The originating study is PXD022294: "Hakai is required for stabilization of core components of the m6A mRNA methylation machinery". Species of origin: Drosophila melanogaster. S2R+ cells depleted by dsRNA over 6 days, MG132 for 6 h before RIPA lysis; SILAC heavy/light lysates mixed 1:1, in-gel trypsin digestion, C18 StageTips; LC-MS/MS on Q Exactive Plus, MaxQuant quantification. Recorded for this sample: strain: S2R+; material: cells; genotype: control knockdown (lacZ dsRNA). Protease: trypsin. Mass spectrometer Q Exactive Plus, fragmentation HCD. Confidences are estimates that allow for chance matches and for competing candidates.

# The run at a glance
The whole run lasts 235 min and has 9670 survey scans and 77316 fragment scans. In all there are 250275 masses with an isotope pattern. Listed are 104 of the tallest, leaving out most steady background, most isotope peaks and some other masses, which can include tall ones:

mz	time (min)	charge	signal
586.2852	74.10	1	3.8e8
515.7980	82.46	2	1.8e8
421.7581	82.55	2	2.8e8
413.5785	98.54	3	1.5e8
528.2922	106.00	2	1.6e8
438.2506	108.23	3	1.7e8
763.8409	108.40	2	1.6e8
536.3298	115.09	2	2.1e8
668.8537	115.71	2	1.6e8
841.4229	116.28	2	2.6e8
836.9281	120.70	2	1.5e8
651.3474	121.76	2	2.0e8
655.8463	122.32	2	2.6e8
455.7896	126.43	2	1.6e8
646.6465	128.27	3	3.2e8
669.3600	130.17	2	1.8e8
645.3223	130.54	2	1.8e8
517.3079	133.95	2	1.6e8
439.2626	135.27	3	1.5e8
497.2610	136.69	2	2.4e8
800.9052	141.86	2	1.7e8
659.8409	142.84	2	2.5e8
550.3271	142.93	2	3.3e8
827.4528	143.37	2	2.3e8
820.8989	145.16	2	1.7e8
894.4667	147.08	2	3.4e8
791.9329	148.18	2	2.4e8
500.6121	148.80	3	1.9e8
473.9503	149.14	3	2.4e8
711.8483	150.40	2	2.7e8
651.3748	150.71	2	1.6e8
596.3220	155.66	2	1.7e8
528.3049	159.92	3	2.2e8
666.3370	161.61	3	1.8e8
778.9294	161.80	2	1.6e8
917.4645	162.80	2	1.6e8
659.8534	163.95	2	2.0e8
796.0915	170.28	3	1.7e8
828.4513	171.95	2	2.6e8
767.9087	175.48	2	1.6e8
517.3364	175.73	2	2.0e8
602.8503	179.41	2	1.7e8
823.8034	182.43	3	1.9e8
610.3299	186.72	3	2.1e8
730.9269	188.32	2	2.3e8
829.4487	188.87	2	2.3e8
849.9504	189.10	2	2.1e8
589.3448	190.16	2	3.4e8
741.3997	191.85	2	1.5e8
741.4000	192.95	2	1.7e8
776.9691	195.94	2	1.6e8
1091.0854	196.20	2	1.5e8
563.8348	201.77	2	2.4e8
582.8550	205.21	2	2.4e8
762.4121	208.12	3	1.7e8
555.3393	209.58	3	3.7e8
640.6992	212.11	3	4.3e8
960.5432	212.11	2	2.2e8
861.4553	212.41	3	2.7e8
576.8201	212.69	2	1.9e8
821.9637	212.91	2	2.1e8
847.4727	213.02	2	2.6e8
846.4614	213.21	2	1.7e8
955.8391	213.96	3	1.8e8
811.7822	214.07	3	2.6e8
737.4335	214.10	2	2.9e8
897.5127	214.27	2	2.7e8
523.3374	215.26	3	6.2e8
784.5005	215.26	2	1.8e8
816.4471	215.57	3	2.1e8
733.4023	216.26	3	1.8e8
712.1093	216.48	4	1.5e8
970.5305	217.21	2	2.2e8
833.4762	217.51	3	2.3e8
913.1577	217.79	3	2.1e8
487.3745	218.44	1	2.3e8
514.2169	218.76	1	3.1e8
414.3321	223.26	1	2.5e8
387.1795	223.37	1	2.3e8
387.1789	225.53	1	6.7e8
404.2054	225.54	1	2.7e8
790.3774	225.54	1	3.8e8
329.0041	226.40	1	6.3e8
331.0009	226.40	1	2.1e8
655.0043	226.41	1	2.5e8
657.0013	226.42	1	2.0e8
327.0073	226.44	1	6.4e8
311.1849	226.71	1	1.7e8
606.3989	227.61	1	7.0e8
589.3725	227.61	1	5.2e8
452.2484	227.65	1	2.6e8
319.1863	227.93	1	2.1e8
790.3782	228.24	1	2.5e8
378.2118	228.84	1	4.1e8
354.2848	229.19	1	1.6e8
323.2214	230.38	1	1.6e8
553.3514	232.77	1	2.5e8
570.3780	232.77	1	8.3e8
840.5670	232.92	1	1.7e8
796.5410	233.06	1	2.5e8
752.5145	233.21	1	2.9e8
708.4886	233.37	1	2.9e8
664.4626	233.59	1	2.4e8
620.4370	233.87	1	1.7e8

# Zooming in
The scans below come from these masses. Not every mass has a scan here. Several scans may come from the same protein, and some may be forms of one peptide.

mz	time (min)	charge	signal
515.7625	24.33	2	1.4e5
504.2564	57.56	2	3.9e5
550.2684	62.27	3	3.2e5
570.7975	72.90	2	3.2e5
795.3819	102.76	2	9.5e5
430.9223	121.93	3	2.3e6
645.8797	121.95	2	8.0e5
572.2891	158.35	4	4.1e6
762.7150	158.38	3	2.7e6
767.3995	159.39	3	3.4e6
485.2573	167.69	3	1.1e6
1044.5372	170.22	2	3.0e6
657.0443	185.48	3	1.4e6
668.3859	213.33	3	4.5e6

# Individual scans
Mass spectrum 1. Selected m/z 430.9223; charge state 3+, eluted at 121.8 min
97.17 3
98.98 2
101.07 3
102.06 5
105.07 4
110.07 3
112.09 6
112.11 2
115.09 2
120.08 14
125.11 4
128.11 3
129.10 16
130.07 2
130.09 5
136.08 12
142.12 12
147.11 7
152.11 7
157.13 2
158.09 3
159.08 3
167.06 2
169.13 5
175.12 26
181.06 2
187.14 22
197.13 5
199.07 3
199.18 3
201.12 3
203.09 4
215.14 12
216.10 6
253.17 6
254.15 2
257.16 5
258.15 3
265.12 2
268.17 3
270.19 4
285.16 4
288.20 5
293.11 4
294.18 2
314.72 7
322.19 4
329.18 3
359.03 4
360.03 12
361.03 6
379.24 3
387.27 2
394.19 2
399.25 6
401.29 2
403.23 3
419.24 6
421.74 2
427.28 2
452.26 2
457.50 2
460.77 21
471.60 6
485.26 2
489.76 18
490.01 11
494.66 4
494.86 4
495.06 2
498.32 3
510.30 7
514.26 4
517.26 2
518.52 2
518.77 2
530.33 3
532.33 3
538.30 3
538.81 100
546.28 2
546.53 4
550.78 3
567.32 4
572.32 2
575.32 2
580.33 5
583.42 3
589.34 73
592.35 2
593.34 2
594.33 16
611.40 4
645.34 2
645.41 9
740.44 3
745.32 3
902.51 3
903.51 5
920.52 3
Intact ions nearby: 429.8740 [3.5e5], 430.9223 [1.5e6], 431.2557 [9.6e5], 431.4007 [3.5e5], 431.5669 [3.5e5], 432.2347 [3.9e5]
Top hit: LTGVYELALRR
Reliability: 99%
Source protein: Kinesin-like protein unc-104 (unc-104, A1ZAJ2)
Matched peaks:
| m/z | ion |
|---|---|
| 102.06 | E immonium |
| 112.09 | R-NH3 immonium |
| 136.08 | Y immonium |
| 158.09 | y1-NH3 |
| 159.08 | int TG |
| 175.12 | y1 |
| 187.14 | a2 |
| 197.13 | b2-H2O |
| 215.14 | b2 |
| 254.15 | b3-H2O |
| 258.15 | int TGV |
| 265.12 | int YE-CO |
| 270.19 | int LR |
| 293.11 | int YE |
| 314.72 | y5(2+) |
| 379.24 | y6(2+) |
| 427.28 | y3-NH3 |
| 452.26 | y7-NH3(2+) |
| 460.77 | y7(2+) |
| 498.32 | y4-NH3 |
| 510.30 | y8(2+) |
| 538.81 | y9(2+) |
| 580.33 | y10-H2O(2+) |
| 589.34 | y10(2+) |
| 611.40 | y5-NH3 |
| 740.44 | y6-NH3 |
| 903.51 | y7-NH3 |

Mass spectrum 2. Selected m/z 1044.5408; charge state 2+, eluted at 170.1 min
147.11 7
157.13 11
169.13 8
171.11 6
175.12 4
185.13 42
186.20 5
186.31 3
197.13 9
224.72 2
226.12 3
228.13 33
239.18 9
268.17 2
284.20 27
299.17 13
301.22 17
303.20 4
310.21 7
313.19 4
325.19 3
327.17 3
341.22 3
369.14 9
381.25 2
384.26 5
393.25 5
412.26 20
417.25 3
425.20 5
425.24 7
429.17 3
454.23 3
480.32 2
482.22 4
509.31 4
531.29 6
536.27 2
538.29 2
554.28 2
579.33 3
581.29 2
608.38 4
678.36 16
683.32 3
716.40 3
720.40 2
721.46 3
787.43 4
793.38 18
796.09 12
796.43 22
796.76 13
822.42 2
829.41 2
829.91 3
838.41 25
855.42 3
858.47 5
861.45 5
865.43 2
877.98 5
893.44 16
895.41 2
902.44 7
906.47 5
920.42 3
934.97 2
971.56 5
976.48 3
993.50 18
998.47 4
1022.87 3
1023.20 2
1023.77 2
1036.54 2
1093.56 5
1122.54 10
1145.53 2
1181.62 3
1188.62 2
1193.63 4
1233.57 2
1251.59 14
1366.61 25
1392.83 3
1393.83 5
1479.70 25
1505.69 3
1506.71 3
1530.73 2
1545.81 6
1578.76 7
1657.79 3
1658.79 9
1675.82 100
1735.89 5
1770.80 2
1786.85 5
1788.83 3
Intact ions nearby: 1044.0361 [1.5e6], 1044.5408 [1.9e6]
Top hit: IAVQPVLDEESIDFNNGVK selected as M+1
Reliability: 99%
Source protein: Kinesin-like protein unc-104 (unc-104, A1ZAJ2)
Matched peaks:
| m/z | ion |
|---|---|
| 147.11 | y1 |
| 157.13 | a2 |
| 169.13 | int PV-CO |
| 171.11 | int AV |
| 185.13 | b2 |
| 197.13 | int PV |
| 226.12 | int QP |
| 228.13 | int VQ |
| 284.20 | b3 |
| 299.17 | int AVQ |
| 303.20 | y3 |
| 310.21 | int PVL |
| 325.19 | int VQP |
| 384.26 | a4 |
| 412.26 | b4 |
| 417.25 | y4 |
| 425.24 | int PVLD |
| 509.31 | b5 |
| 531.29 | y5 |
| 554.28 | int PVLDE |
| 608.38 | b6 |
| 678.36 | y6 |
| 683.32 | int PVLDEE |
| 721.46 | b7 |
| 793.38 | y7 |
| 829.41 | y15-H2O(2+) |
| 829.91 | y15-H2O(2+) M+1 |
| 838.41 | y15(2+) |
| 893.44 | y16-H2O(2+) |
| 902.44 | y16(2+) |
| 906.47 | y8 |
| 976.48 | y9-NH3 |
| 993.50 | y9 |
| 1122.54 | y10 |
| 1233.57 | y11-H2O |
| 1251.59 | y11 |
| 1366.61 | y12 |
| 1479.70 | y13 |
| 1578.76 | y14 |
| 1658.79 | y15-NH3 |
| 1675.82 | y15 |
| 1786.85 | y16-NH3 |

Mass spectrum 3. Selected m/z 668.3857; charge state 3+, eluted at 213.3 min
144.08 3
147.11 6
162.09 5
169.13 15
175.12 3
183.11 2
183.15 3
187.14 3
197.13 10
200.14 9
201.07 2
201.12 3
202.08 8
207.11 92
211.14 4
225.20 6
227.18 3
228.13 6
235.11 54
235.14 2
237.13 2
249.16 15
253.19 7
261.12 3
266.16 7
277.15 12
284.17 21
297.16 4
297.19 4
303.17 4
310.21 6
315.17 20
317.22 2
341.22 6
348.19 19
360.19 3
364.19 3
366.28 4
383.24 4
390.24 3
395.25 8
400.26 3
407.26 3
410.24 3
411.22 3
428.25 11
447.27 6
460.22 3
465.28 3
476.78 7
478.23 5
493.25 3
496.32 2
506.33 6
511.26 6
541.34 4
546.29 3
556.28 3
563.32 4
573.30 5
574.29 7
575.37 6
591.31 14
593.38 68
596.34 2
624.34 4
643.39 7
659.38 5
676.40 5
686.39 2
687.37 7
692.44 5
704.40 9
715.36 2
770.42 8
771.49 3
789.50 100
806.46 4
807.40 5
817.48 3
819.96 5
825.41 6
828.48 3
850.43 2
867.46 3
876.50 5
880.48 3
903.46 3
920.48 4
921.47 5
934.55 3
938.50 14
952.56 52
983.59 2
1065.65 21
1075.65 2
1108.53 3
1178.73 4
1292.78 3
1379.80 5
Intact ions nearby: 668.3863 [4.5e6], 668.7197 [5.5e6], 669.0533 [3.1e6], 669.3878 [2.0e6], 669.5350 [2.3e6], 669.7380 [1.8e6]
Top hit: SFIYLSNLLYPVPLVHK
Reliability: 99%
Source protein: Kinesin-like protein unc-104 (unc-104, A1ZAJ2)
Matched peaks:
| m/z | ion |
|---|---|
| 147.11 | y1 |
| 169.13 | int PV-CO |
| 183.11 | int LS-H2O |
| 183.15 | int PL-CO |
| 197.13 | int PV |
| 200.14 | int NL-CO |
| 201.12 | int LS |
| 202.08 | int SN |
| 207.11 | a2 |
| 211.14 | int PL |
| 227.18 | int LL |
| 228.13 | int NL |
| 235.11 | b2 |
| 237.13 | int VH |
| 249.16 | int IY-CO |
| 261.12 | int YP |
| 266.16 | y2-H2O |
| 277.15 | int IY |
| 284.17 | y2 |
| 297.16 | int LSN-H2O |
| 297.19 | y5(2+) |
| 310.21 | int VPL |
| 315.17 | int LSN |
| 341.22 | int NLL |
| 348.19 | b3 |
| 360.19 | int YPV |
| 364.19 | int YLS |
| 383.24 | y3 |
| 390.24 | int IYL |
| 395.25 | y7(2+) |
| 407.26 | int PVPL |
| 428.25 | int LSNL |
| 447.27 | int PLVH |
| 476.78 | y8(2+) |
| 478.23 | int YLSN |
| 493.25 | b4-H2O |
| 506.33 | int PVPLV |
| 511.26 | b4 |
| 593.38 | y5 |
| 596.34 | a5 |
| 624.34 | b5 |
| 643.39 | int PVPLVH |
| 692.44 | y6 |
| 789.50 | y7 |
| 807.40 | b7-H2O |
| 825.41 | b7 |
| 828.48 | y14(2+) |
| 876.50 | y15-NH3(2+) |
| 920.48 | b8-H2O |
| 921.47 | b8-NH3 |
| 938.50 | b8 |
| 952.56 | y8 |
| 1065.65 | y9 |
| 1178.73 | y10 |
| 1292.78 | y11 |
| 1379.80 | y12 |

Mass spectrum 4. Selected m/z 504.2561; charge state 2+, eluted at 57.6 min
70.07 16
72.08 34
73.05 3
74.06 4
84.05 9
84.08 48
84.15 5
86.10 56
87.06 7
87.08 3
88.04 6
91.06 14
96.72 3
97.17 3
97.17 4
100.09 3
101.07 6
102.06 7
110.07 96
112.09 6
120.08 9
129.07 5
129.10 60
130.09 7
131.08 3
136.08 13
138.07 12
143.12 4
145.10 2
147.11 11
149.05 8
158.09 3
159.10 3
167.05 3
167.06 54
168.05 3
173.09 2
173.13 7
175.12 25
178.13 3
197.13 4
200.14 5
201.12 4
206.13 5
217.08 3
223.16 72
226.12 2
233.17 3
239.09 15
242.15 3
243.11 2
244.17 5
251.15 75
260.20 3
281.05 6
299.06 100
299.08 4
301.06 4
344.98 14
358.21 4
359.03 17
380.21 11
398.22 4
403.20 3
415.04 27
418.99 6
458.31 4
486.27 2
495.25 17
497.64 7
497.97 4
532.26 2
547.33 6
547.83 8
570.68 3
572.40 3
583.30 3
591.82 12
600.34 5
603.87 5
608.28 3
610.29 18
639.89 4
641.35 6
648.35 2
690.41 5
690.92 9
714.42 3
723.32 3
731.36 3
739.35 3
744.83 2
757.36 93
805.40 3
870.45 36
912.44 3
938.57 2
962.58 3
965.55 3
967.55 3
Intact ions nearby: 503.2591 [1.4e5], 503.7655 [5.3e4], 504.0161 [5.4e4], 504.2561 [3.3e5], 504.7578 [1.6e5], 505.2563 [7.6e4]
Top hit: HLFSGQYR
Reliability: 95%
Source protein: Kinesin-like protein unc-104 (unc-104, A1ZAJ2)
Matched peaks:
| m/z | ion |
|---|---|
| 84.05 | Q-NH3 immonium |
| 86.10 | L/I immonium |
| 101.07 | Q immonium |
| 110.07 | H immonium |
| 112.09 | R-NH3 immonium |
| 120.08 | F immonium |
| 136.08 | Y immonium |
| 158.09 | y1-NH3 |
| 175.12 | y1 |
| 223.16 | a2 |
| 251.15 | b2 |
| 380.21 | b3-H2O |
| 398.22 | b3 |
| 495.25 | parent-H2O(2+) |
| 610.29 | y5 |
| 739.35 | y6-H2O |
| 757.36 | y6 |
| 870.45 | y7 |

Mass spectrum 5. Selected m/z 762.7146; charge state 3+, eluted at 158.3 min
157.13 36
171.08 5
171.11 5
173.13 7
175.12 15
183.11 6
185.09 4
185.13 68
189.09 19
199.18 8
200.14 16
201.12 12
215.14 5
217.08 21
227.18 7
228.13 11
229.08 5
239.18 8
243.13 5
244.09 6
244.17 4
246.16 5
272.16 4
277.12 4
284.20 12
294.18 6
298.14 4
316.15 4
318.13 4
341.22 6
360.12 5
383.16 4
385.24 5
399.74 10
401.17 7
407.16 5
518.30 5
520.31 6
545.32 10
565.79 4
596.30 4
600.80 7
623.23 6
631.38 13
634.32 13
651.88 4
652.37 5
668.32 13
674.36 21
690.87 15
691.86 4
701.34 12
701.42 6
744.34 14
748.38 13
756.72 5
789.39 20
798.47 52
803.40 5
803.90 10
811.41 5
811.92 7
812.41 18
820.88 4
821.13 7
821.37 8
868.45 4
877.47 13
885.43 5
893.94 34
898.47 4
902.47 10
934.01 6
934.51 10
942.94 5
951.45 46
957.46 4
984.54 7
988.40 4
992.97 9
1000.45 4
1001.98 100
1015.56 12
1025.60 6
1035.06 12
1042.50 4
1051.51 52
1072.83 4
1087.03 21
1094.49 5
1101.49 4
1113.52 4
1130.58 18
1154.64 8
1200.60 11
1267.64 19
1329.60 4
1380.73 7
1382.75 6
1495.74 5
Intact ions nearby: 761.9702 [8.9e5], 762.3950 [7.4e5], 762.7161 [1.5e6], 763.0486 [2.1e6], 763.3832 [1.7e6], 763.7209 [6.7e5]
Top hit: LAVTDYQDIHDLIDEGNKAR
Reliability: 99%
Source protein: Kinesin-like protein unc-104 (unc-104, A1ZAJ2)
Matched peaks:
| m/z | ion |
|---|---|
| 157.13 | a2 |
| 171.11 | int AV |
| 173.13 | int VT-CO |
| 175.12 | y1 |
| 183.11 | int VT-H2O |
| 185.13 | b2 |
| 189.09 | int TD-CO |
| 199.18 | int LI-CO |
| 200.14 | int KA |
| 201.12 | int VT |
| 217.08 | int TD |
| 227.18 | int LI |
| 244.09 | int QD |
| 246.16 | y2 |
| 272.16 | int AVT |
| 284.20 | b3 |
| 298.14 | int VTD-H2O |
| 316.15 | int VTD |
| 385.24 | b4 |
| 407.16 | int DYQ |
| 545.32 | y5 |
| 565.79 | y10(2+) |
| 634.32 | y11(2+) |
| 668.32 | y17(3+) |
| 674.36 | y6 |
| 690.87 | y12(2+) |
| 701.34 | y18(3+) |
| 748.38 | y13(2+) |
| 756.72 | parent-H2O(3+) |
| 789.39 | y7 |
| 803.40 | y14-H2O(2+) |
| 803.90 | y14-NH3(2+) |
| 812.41 | y14(2+) |
| 893.94 | y15(2+) |
| 902.47 | y8 |
| 942.94 | y16-NH3(2+) |
| 951.45 | y16(2+) |
| 992.97 | y17-H2O(2+) |
| 1001.98 | y17(2+) |
| 1015.56 | y9 |
| 1042.50 | y18-H2O(2+) |
| 1051.51 | y18(2+) |
| 1087.03 | y19(2+) |
| 1130.58 | y10 |
| 1267.64 | y11 |
| 1380.73 | y12 |
| 1495.74 | y13 |

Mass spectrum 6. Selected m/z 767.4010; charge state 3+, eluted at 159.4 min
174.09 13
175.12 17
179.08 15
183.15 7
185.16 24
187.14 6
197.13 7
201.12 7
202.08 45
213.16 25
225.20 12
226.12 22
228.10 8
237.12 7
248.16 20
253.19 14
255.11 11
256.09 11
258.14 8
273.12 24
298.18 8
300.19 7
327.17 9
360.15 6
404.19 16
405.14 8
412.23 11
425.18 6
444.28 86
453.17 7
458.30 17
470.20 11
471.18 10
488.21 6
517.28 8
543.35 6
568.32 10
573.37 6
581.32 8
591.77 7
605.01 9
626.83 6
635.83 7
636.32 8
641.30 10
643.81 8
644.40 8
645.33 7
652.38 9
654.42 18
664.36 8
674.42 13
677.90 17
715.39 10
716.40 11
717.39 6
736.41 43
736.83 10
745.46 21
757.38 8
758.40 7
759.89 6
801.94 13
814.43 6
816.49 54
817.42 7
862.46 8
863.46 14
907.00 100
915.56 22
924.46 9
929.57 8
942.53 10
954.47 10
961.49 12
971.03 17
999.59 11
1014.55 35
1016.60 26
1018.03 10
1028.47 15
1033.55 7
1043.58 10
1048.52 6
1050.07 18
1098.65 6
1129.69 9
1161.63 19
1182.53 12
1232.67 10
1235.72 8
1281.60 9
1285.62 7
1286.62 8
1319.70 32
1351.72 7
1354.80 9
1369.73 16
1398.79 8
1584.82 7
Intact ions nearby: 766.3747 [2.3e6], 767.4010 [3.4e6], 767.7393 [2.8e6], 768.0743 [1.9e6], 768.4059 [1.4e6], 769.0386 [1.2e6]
Top hit: NSASGAPLGFYHVQNITVPVTK
Reliability: 90%
Source protein: Kinesin-like protein unc-104 (unc-104, A1ZAJ2)
Matched peaks:
| m/z | ion |
|---|---|
| 174.09 | a2 |
| 202.08 | b2 |
| 226.12 | int GAP |
| 248.16 | y2 |
| 255.11 | b3-H2O |
| 256.09 | b3-NH3 |
| 273.12 | b3 |
| 298.18 | int TVP |
| 360.15 | b4 |
| 444.28 | y4 |
| 470.20 | b6-H2O |
| 471.18 | b6-NH3 |
| 488.21 | b6 |
| 543.35 | y5 |
| 644.40 | y6 |
| 801.94 | y14(2+) |
| 907.00 | y16(2+) |
| 942.53 | y17(2+) |
| 971.03 | y18(2+) |
| 999.59 | y9 |
| 1014.55 | y19(2+) |
| 1018.03 | b20-H2O(2+) |
| 1050.07 | y20(2+) |
| 1098.65 | y10 |
| 1398.79 | y12 |

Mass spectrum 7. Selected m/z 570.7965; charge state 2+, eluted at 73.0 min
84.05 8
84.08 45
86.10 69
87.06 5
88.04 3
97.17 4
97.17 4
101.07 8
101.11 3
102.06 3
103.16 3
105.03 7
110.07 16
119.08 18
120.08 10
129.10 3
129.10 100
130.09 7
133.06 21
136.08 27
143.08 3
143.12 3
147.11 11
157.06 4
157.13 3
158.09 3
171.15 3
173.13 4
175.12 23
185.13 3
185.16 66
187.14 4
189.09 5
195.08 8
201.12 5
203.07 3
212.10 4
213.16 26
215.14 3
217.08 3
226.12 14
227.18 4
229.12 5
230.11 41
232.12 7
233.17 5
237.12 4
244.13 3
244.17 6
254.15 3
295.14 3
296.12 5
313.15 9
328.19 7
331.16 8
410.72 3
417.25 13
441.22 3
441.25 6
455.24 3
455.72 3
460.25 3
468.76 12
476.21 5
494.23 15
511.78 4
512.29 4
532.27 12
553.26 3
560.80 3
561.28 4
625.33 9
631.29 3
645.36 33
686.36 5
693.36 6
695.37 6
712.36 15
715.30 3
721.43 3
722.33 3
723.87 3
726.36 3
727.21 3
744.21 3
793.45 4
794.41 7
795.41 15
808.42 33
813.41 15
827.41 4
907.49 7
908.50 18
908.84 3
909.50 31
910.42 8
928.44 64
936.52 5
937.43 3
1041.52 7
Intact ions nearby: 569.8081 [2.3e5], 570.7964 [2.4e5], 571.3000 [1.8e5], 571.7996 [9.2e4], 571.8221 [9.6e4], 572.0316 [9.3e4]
Top hit: VLDTSSTYVR
Reliability: 99%
Source protein: Kinesin-like protein unc-104 (unc-104, A1ZAJ2)
Matched peaks:
| m/z | ion |
|---|---|
| 86.10 | L/I immonium |
| 88.04 | D immonium |
| 136.08 | Y immonium |
| 158.09 | y1-NH3 |
| 175.12 | y1 |
| 185.16 | a2 |
| 213.16 | b2 |
| 328.19 | b3 |
| 455.72 | y8-H2O(2+) |
| 625.33 | y5 |
| 712.36 | y6 |
| 813.41 | y7 |
| 910.42 | y8-H2O |
| 928.44 | y8 |
| 1041.52 | y9 |

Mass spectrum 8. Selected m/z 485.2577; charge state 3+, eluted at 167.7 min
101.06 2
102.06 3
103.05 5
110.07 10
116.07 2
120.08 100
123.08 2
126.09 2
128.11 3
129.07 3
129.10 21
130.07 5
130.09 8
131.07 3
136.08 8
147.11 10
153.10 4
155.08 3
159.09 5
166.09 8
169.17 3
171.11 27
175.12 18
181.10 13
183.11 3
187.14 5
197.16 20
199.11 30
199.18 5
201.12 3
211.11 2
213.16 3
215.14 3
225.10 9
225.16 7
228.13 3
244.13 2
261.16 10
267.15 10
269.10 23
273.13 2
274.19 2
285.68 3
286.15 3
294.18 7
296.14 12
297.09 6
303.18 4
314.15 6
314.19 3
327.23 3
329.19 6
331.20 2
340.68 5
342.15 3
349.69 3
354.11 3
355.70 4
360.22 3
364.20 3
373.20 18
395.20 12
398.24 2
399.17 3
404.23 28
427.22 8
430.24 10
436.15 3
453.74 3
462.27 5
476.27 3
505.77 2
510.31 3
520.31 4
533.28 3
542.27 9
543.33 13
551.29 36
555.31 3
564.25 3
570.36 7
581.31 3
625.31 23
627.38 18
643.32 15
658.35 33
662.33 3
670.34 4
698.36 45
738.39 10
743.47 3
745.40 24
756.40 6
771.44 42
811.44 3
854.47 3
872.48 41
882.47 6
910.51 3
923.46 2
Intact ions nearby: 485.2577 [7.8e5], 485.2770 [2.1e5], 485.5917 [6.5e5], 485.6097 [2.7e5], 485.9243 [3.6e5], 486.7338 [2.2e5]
Top hit: SHAVFTIFFTQR
Reliability: 99%
Source protein: Kinesin-like protein unc-104 (unc-104, A1ZAJ2)
Matched peaks:
| m/z | ion |
|---|---|
| 110.07 | H immonium |
| 120.08 | F immonium |
| 175.12 | y1 |
| 225.10 | b2 |
| 286.15 | y2-NH3 |
| 296.14 | b3 |
| 303.18 | y2 |
| 340.68 | y5-H2O(2+) |
| 349.69 | y5(2+) |
| 395.20 | b4 |
| 404.23 | y3 |
| 533.28 | y4-H2O |
| 542.27 | b5 |
| 551.29 | y4 |
| 625.31 | b6-H2O |
| 643.32 | b6 |
| 698.36 | y5 |
| 738.39 | b7-H2O |
| 756.40 | b7 |
| 811.44 | y6 |
Likely co-fragmented peptide: C(+125.05)LGPLVNK (2+), giving y1 147.11, y2 261.16, b2 342.15, y3 360.22, b3 399.17, y5 570.36, y6 627.38

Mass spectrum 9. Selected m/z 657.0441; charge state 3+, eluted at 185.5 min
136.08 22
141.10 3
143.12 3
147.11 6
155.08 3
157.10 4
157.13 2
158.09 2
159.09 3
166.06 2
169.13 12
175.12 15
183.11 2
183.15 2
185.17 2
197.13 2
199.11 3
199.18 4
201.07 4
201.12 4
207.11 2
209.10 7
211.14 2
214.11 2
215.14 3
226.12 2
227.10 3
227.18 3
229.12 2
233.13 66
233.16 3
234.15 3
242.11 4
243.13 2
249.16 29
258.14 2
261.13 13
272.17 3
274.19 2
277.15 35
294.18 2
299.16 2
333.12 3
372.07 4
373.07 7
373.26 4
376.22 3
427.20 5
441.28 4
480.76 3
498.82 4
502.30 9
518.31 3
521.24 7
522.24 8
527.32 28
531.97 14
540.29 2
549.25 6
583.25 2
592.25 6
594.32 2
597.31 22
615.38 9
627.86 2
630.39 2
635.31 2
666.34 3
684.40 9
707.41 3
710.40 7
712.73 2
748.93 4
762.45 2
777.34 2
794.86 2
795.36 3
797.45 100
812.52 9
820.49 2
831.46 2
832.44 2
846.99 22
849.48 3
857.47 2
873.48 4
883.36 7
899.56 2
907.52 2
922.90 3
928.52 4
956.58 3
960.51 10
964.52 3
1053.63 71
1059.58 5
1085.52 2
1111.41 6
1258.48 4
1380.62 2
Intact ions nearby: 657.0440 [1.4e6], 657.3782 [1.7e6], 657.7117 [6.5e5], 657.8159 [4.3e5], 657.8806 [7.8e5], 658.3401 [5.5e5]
Top hit: LYVPELEEIRVSPVVAR
Reliability: 95%
Source protein: Kinesin-like protein unc-104 (unc-104, A1ZAJ2)
Matched peaks:
| m/z | ion |
|---|---|
| 136.08 | Y immonium |
| 158.09 | y1-NH3 |
| 175.12 | y1 |
| 249.16 | a2 |
| 277.15 | b2 |
| 376.22 | b3 |
| 498.82 | y9(2+) |
| 531.97 | y14(3+) |
| 627.86 | y11(2+) |
| 684.40 | y12(2+) |
| 748.93 | y13(2+) |
| 797.45 | y14(2+) |
| 846.99 | y15(2+) |
| 928.52 | y16(2+) |
Likely co-fragmented peptide: M(+15.99)IPGSPLAAILSK (2+), giving y1 147.11, y2 234.15, b2 261.13, y8 812.52, y9 899.56, y10 956.58, y11 1053.63

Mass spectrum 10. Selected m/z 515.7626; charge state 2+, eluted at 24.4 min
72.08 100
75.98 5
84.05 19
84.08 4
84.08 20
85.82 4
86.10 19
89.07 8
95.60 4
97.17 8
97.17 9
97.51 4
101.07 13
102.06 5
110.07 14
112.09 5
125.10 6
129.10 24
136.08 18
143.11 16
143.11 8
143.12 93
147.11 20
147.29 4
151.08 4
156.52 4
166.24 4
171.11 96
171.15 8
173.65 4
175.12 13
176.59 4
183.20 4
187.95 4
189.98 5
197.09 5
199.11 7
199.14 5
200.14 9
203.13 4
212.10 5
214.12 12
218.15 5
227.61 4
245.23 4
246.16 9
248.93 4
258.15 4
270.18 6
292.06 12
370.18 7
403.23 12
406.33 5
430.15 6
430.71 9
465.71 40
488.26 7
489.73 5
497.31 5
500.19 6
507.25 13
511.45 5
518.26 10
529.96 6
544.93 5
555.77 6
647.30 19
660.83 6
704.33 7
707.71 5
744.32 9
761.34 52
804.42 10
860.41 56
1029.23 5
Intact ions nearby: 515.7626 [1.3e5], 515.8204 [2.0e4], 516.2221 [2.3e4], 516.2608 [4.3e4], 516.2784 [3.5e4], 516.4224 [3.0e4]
Top hit: AVVNEDANAK
Reliability: 99%
Source protein: Kinesin-like protein unc-104 (unc-104, A1ZAJ2)
Matched peaks:
| m/z | ion |
|---|---|
| 72.08 | V immonium |
| 84.05 | E-H2O immonium |
| 84.08 | K-NH3 immonium |
| 102.06 | E immonium |
| 129.10 | y1-H2O |
| 143.12 | a2 |
| 147.11 | y1 |
| 171.11 | b2 |
| 171.15 | int VV-CO |
| 199.14 | int VV |
| 200.14 | y2-H2O |
| 214.12 | int VN |
| 218.15 | y2 |
| 270.18 | b3 |
| 403.23 | y4 |
| 430.15 | int NEDA |
| 430.71 | y8(2+) |
| 507.25 | parent-NH3(2+) |
| 518.26 | y5 |
| 647.30 | y6 |
| 744.32 | y7-NH3 |
| 761.34 | y7 |
| 860.41 | y8 |

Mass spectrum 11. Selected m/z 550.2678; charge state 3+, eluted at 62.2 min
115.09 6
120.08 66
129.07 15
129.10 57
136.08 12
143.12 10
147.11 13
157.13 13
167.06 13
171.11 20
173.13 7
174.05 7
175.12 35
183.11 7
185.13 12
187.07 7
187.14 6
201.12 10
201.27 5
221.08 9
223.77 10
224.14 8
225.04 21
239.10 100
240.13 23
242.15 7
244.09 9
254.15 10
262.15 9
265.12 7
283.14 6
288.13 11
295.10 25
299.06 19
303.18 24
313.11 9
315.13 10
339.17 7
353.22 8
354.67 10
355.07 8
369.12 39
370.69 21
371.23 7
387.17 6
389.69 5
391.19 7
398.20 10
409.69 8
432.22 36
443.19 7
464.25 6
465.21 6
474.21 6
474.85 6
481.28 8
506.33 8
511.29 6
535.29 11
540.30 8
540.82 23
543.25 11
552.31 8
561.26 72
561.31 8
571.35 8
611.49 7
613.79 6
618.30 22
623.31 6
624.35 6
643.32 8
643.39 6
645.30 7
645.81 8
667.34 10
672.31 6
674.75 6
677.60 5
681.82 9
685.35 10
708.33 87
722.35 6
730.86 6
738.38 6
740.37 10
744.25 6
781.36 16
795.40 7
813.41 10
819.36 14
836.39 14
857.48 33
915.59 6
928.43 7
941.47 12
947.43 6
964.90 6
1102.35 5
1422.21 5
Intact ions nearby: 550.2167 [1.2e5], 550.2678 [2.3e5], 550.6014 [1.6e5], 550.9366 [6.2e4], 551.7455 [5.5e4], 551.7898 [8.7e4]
Top hit: EKLQADQQFEEQR
Reliability: 99%
Source protein: Kinesin-like protein unc-104 (unc-104, A1ZAJ2)
Matched peaks:
| m/z | ion |
|---|---|
| 120.08 | F immonium |
| 175.12 | y1 |
| 240.13 | b2-H2O |
| 303.18 | y2 |
| 315.13 | int QAD |
| 353.22 | b3-H2O |
| 354.67 | y5(2+) |
| 371.23 | b3 |
| 398.20 | b7-H2O(2+) |
| 409.69 | y6-H2O(2+) |
| 432.22 | y3 |
| 443.19 | int QADQ |
| 474.21 | y7-NH3(2+) |
| 481.28 | b4-H2O |
| 543.25 | y4-H2O |
| 552.31 | b5-H2O |
| 561.26 | y4 |
| 667.34 | b6-H2O |
| 685.35 | b6 |
| 708.33 | y5 |
| 795.40 | b7-H2O |
| 813.41 | b7 |
| 819.36 | y6-NH3 |
| 836.39 | y6 |
| 941.47 | b8 |
| 947.43 | y7-NH3 |

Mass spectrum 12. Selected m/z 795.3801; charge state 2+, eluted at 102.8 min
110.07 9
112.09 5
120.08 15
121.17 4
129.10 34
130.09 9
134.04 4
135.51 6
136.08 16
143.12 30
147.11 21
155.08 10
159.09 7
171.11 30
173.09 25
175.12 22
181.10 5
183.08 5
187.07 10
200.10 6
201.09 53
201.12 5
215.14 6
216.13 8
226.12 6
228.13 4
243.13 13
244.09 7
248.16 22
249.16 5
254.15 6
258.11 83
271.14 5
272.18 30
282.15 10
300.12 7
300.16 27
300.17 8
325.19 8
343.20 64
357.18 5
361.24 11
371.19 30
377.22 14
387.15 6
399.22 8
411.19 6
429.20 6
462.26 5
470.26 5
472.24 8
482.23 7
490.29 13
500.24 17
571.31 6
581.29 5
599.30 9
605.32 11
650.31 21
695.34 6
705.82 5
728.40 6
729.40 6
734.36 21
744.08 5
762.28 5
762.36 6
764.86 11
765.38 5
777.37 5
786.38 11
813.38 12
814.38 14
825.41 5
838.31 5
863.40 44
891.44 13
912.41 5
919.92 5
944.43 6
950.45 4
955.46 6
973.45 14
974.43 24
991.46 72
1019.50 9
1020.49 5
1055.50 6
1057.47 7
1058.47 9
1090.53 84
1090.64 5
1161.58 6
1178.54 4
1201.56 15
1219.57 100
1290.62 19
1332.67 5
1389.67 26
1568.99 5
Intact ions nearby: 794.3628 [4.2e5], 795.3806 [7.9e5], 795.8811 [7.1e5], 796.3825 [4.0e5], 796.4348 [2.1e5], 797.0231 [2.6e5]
Top hit: AEGIEVQEEDELTK
Reliability: 99%
Source protein: Kinesin-like protein unc-104 (unc-104, A1ZAJ2)
Matched peaks:
| m/z | ion |
|---|---|
| 129.10 | y1-H2O |
| 130.09 | y1-NH3 |
| 143.12 | int GI-CO |
| 147.11 | y1 |
| 171.11 | int GI |
| 173.09 | a2 |
| 183.08 | b2-H2O |
| 187.07 | int EG |
| 201.09 | b2 |
| 215.14 | int LT |
| 228.13 | int VQ |
| 243.13 | int IE |
| 248.16 | y2 |
| 258.11 | b3 |
| 282.15 | int EGI-H2O |
| 300.16 | int EGI |
| 343.20 | a4 |
| 357.18 | int EVQ |
| 361.24 | y3 |
| 371.19 | b4 |
| 387.15 | int QEE |
| 399.22 | int GIEV |
| 429.20 | int EGIE |
| 470.26 | int IEVQ |
| 472.24 | a5 |
| 482.23 | b5-H2O |
| 490.29 | y4 |
| 500.24 | b5 |
| 571.31 | a6 |
| 581.29 | b6-H2O |
| 599.30 | b6 |
| 605.32 | y5 |
| 695.34 | y12(2+) |
| 734.36 | y6 |
| 786.38 | parent-H2O(2+) |
| 863.40 | y7 |
| 973.45 | y8-H2O |
| 974.43 | y8-NH3 |
| 991.46 | y8 |
| 1090.53 | y9 |
| 1201.56 | y10-H2O |
| 1219.57 | y10 |
| 1389.67 | y12 |
Likely co-fragmented peptide: WIEAAQADTAATVDK (2+), giving b2 300.17, y4 462.26, y9 891.44, y10 1019.50, y12 1161.58, y13 1290.62

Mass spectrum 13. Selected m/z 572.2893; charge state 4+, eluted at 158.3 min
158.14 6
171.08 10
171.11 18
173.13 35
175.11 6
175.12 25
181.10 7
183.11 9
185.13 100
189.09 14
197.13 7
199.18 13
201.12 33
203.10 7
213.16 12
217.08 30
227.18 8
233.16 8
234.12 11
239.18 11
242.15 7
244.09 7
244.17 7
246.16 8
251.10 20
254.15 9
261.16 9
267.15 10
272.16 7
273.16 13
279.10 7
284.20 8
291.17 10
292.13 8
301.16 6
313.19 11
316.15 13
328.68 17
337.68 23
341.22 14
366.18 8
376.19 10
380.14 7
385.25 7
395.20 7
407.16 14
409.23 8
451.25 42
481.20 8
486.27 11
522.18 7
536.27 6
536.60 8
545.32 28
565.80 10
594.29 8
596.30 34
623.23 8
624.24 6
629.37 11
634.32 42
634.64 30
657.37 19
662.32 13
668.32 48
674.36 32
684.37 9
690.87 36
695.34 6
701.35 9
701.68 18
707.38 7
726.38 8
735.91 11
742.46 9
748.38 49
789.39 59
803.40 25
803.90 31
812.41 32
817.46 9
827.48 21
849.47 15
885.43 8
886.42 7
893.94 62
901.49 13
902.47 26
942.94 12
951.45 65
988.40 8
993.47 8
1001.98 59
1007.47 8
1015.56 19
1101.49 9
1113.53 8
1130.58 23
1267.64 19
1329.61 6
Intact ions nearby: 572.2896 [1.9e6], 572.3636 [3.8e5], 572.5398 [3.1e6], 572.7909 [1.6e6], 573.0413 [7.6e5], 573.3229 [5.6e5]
The same neutral mass as scan 5, in a different charge state and at about the same time. The peaks in common include that scan's y12(2+), y13(2+), y14(2+), y15(2+), y16(2+), y17(2+), y17(3+) and y18(3+).
Top hit: LAVTDYQDIHDLIDEGNKAR
Reliability: 99%
Source protein: Kinesin-like protein unc-104 (unc-104, A1ZAJ2)
Matched peaks:
| m/z | ion |
|---|---|
| 171.11 | int AV |
| 173.13 | int VT-CO |
| 175.12 | y1 |
| 183.11 | int VT-H2O |
| 185.13 | b2 |
| 189.09 | int TD-CO |
| 199.18 | int LI-CO |
| 201.12 | int VT |
| 217.08 | int TD |
| 227.18 | int LI |
| 244.09 | int QD |
| 246.16 | y2 |
| 251.10 | int DY-CO |
| 254.15 | int AVT-H2O |
| 272.16 | int AVT |
| 273.16 | y5(2+) |
| 279.10 | int DY |
| 284.20 | b3 |
| 292.13 | int YQ |
| 316.15 | int VTD |
| 328.68 | y6-H2O(2+) |
| 337.68 | y6(2+) |
| 366.18 | int DIH |
| 380.14 | int TDY |
| 385.25 | b4 |
| 395.20 | y7(2+) |
| 407.16 | int DYQ |
| 481.20 | int DIHD |
| 522.18 | int DYQD |
| 545.32 | y5 |
| 565.80 | y10(2+) |
| 596.30 | y15(3+) |
| 634.32 | y11(2+) |
| 634.64 | y16(3+) |
| 668.32 | y17(3+) |
| 674.36 | y6 |
| 690.87 | y12(2+) |
| 701.35 | y18(3+) |
| 701.68 | y18(3+) M+1 |
| 748.38 | y13(2+) |
| 789.39 | y7 |
| 803.40 | y14-H2O(2+) |
| 803.90 | y14-NH3(2+) |
| 812.41 | y14(2+) |
| 893.94 | y15(2+) |
| 902.47 | y8 |
| 942.94 | y16-NH3(2+) |
| 951.45 | y16(2+) |
| 993.47 | y17-NH3(2+) |
| 1001.98 | y17(2+) |
| 1015.56 | y9 |
| 1130.58 | y10 |
| 1267.64 | y11 |

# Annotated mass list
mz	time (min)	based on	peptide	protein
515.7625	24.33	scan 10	AVVNEDANAK	unc-104
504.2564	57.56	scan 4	HLFSGQYR	unc-104
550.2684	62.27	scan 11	EKLQADQQFEEQR	unc-104
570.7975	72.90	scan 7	VLDTSSTYVR	unc-104
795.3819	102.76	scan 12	AEGIEVQEEDELTK	unc-104
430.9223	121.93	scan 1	LTGVYELALRR	unc-104
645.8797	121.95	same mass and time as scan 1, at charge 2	LTGVYELALRR	unc-104
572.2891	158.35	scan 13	LAVTDYQDIHDLIDEGNKAR	unc-104
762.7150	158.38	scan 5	LAVTDYQDIHDLIDEGNKAR	unc-104
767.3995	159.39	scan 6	NSASGAPLGFYHVQNITVPVTK	unc-104
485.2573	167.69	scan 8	SHAVFTIFFTQR	unc-104
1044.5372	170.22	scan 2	IAVQPVLDEESIDFNNGVK selected as M+1	unc-104
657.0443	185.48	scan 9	LYVPELEEIRVSPVVAR	unc-104
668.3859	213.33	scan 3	SFIYLSNLLYPVPLVHK	unc-104

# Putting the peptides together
- Scans 1, 2, 3, 4, 5, 6, 7, 8, 9, 10, 11, 12 and 13: 12 peptides of Kinesin-like protein unc-104 (unc-104, A1ZAJ2). These scans cover residues 184-203, 217-228, 355-364, 382-395, 638-650, 856-872, 888-906, 1021-1042, 1287-1294, 1301-1311, 1327-1336 and 1524-1540 of its 1670 residues.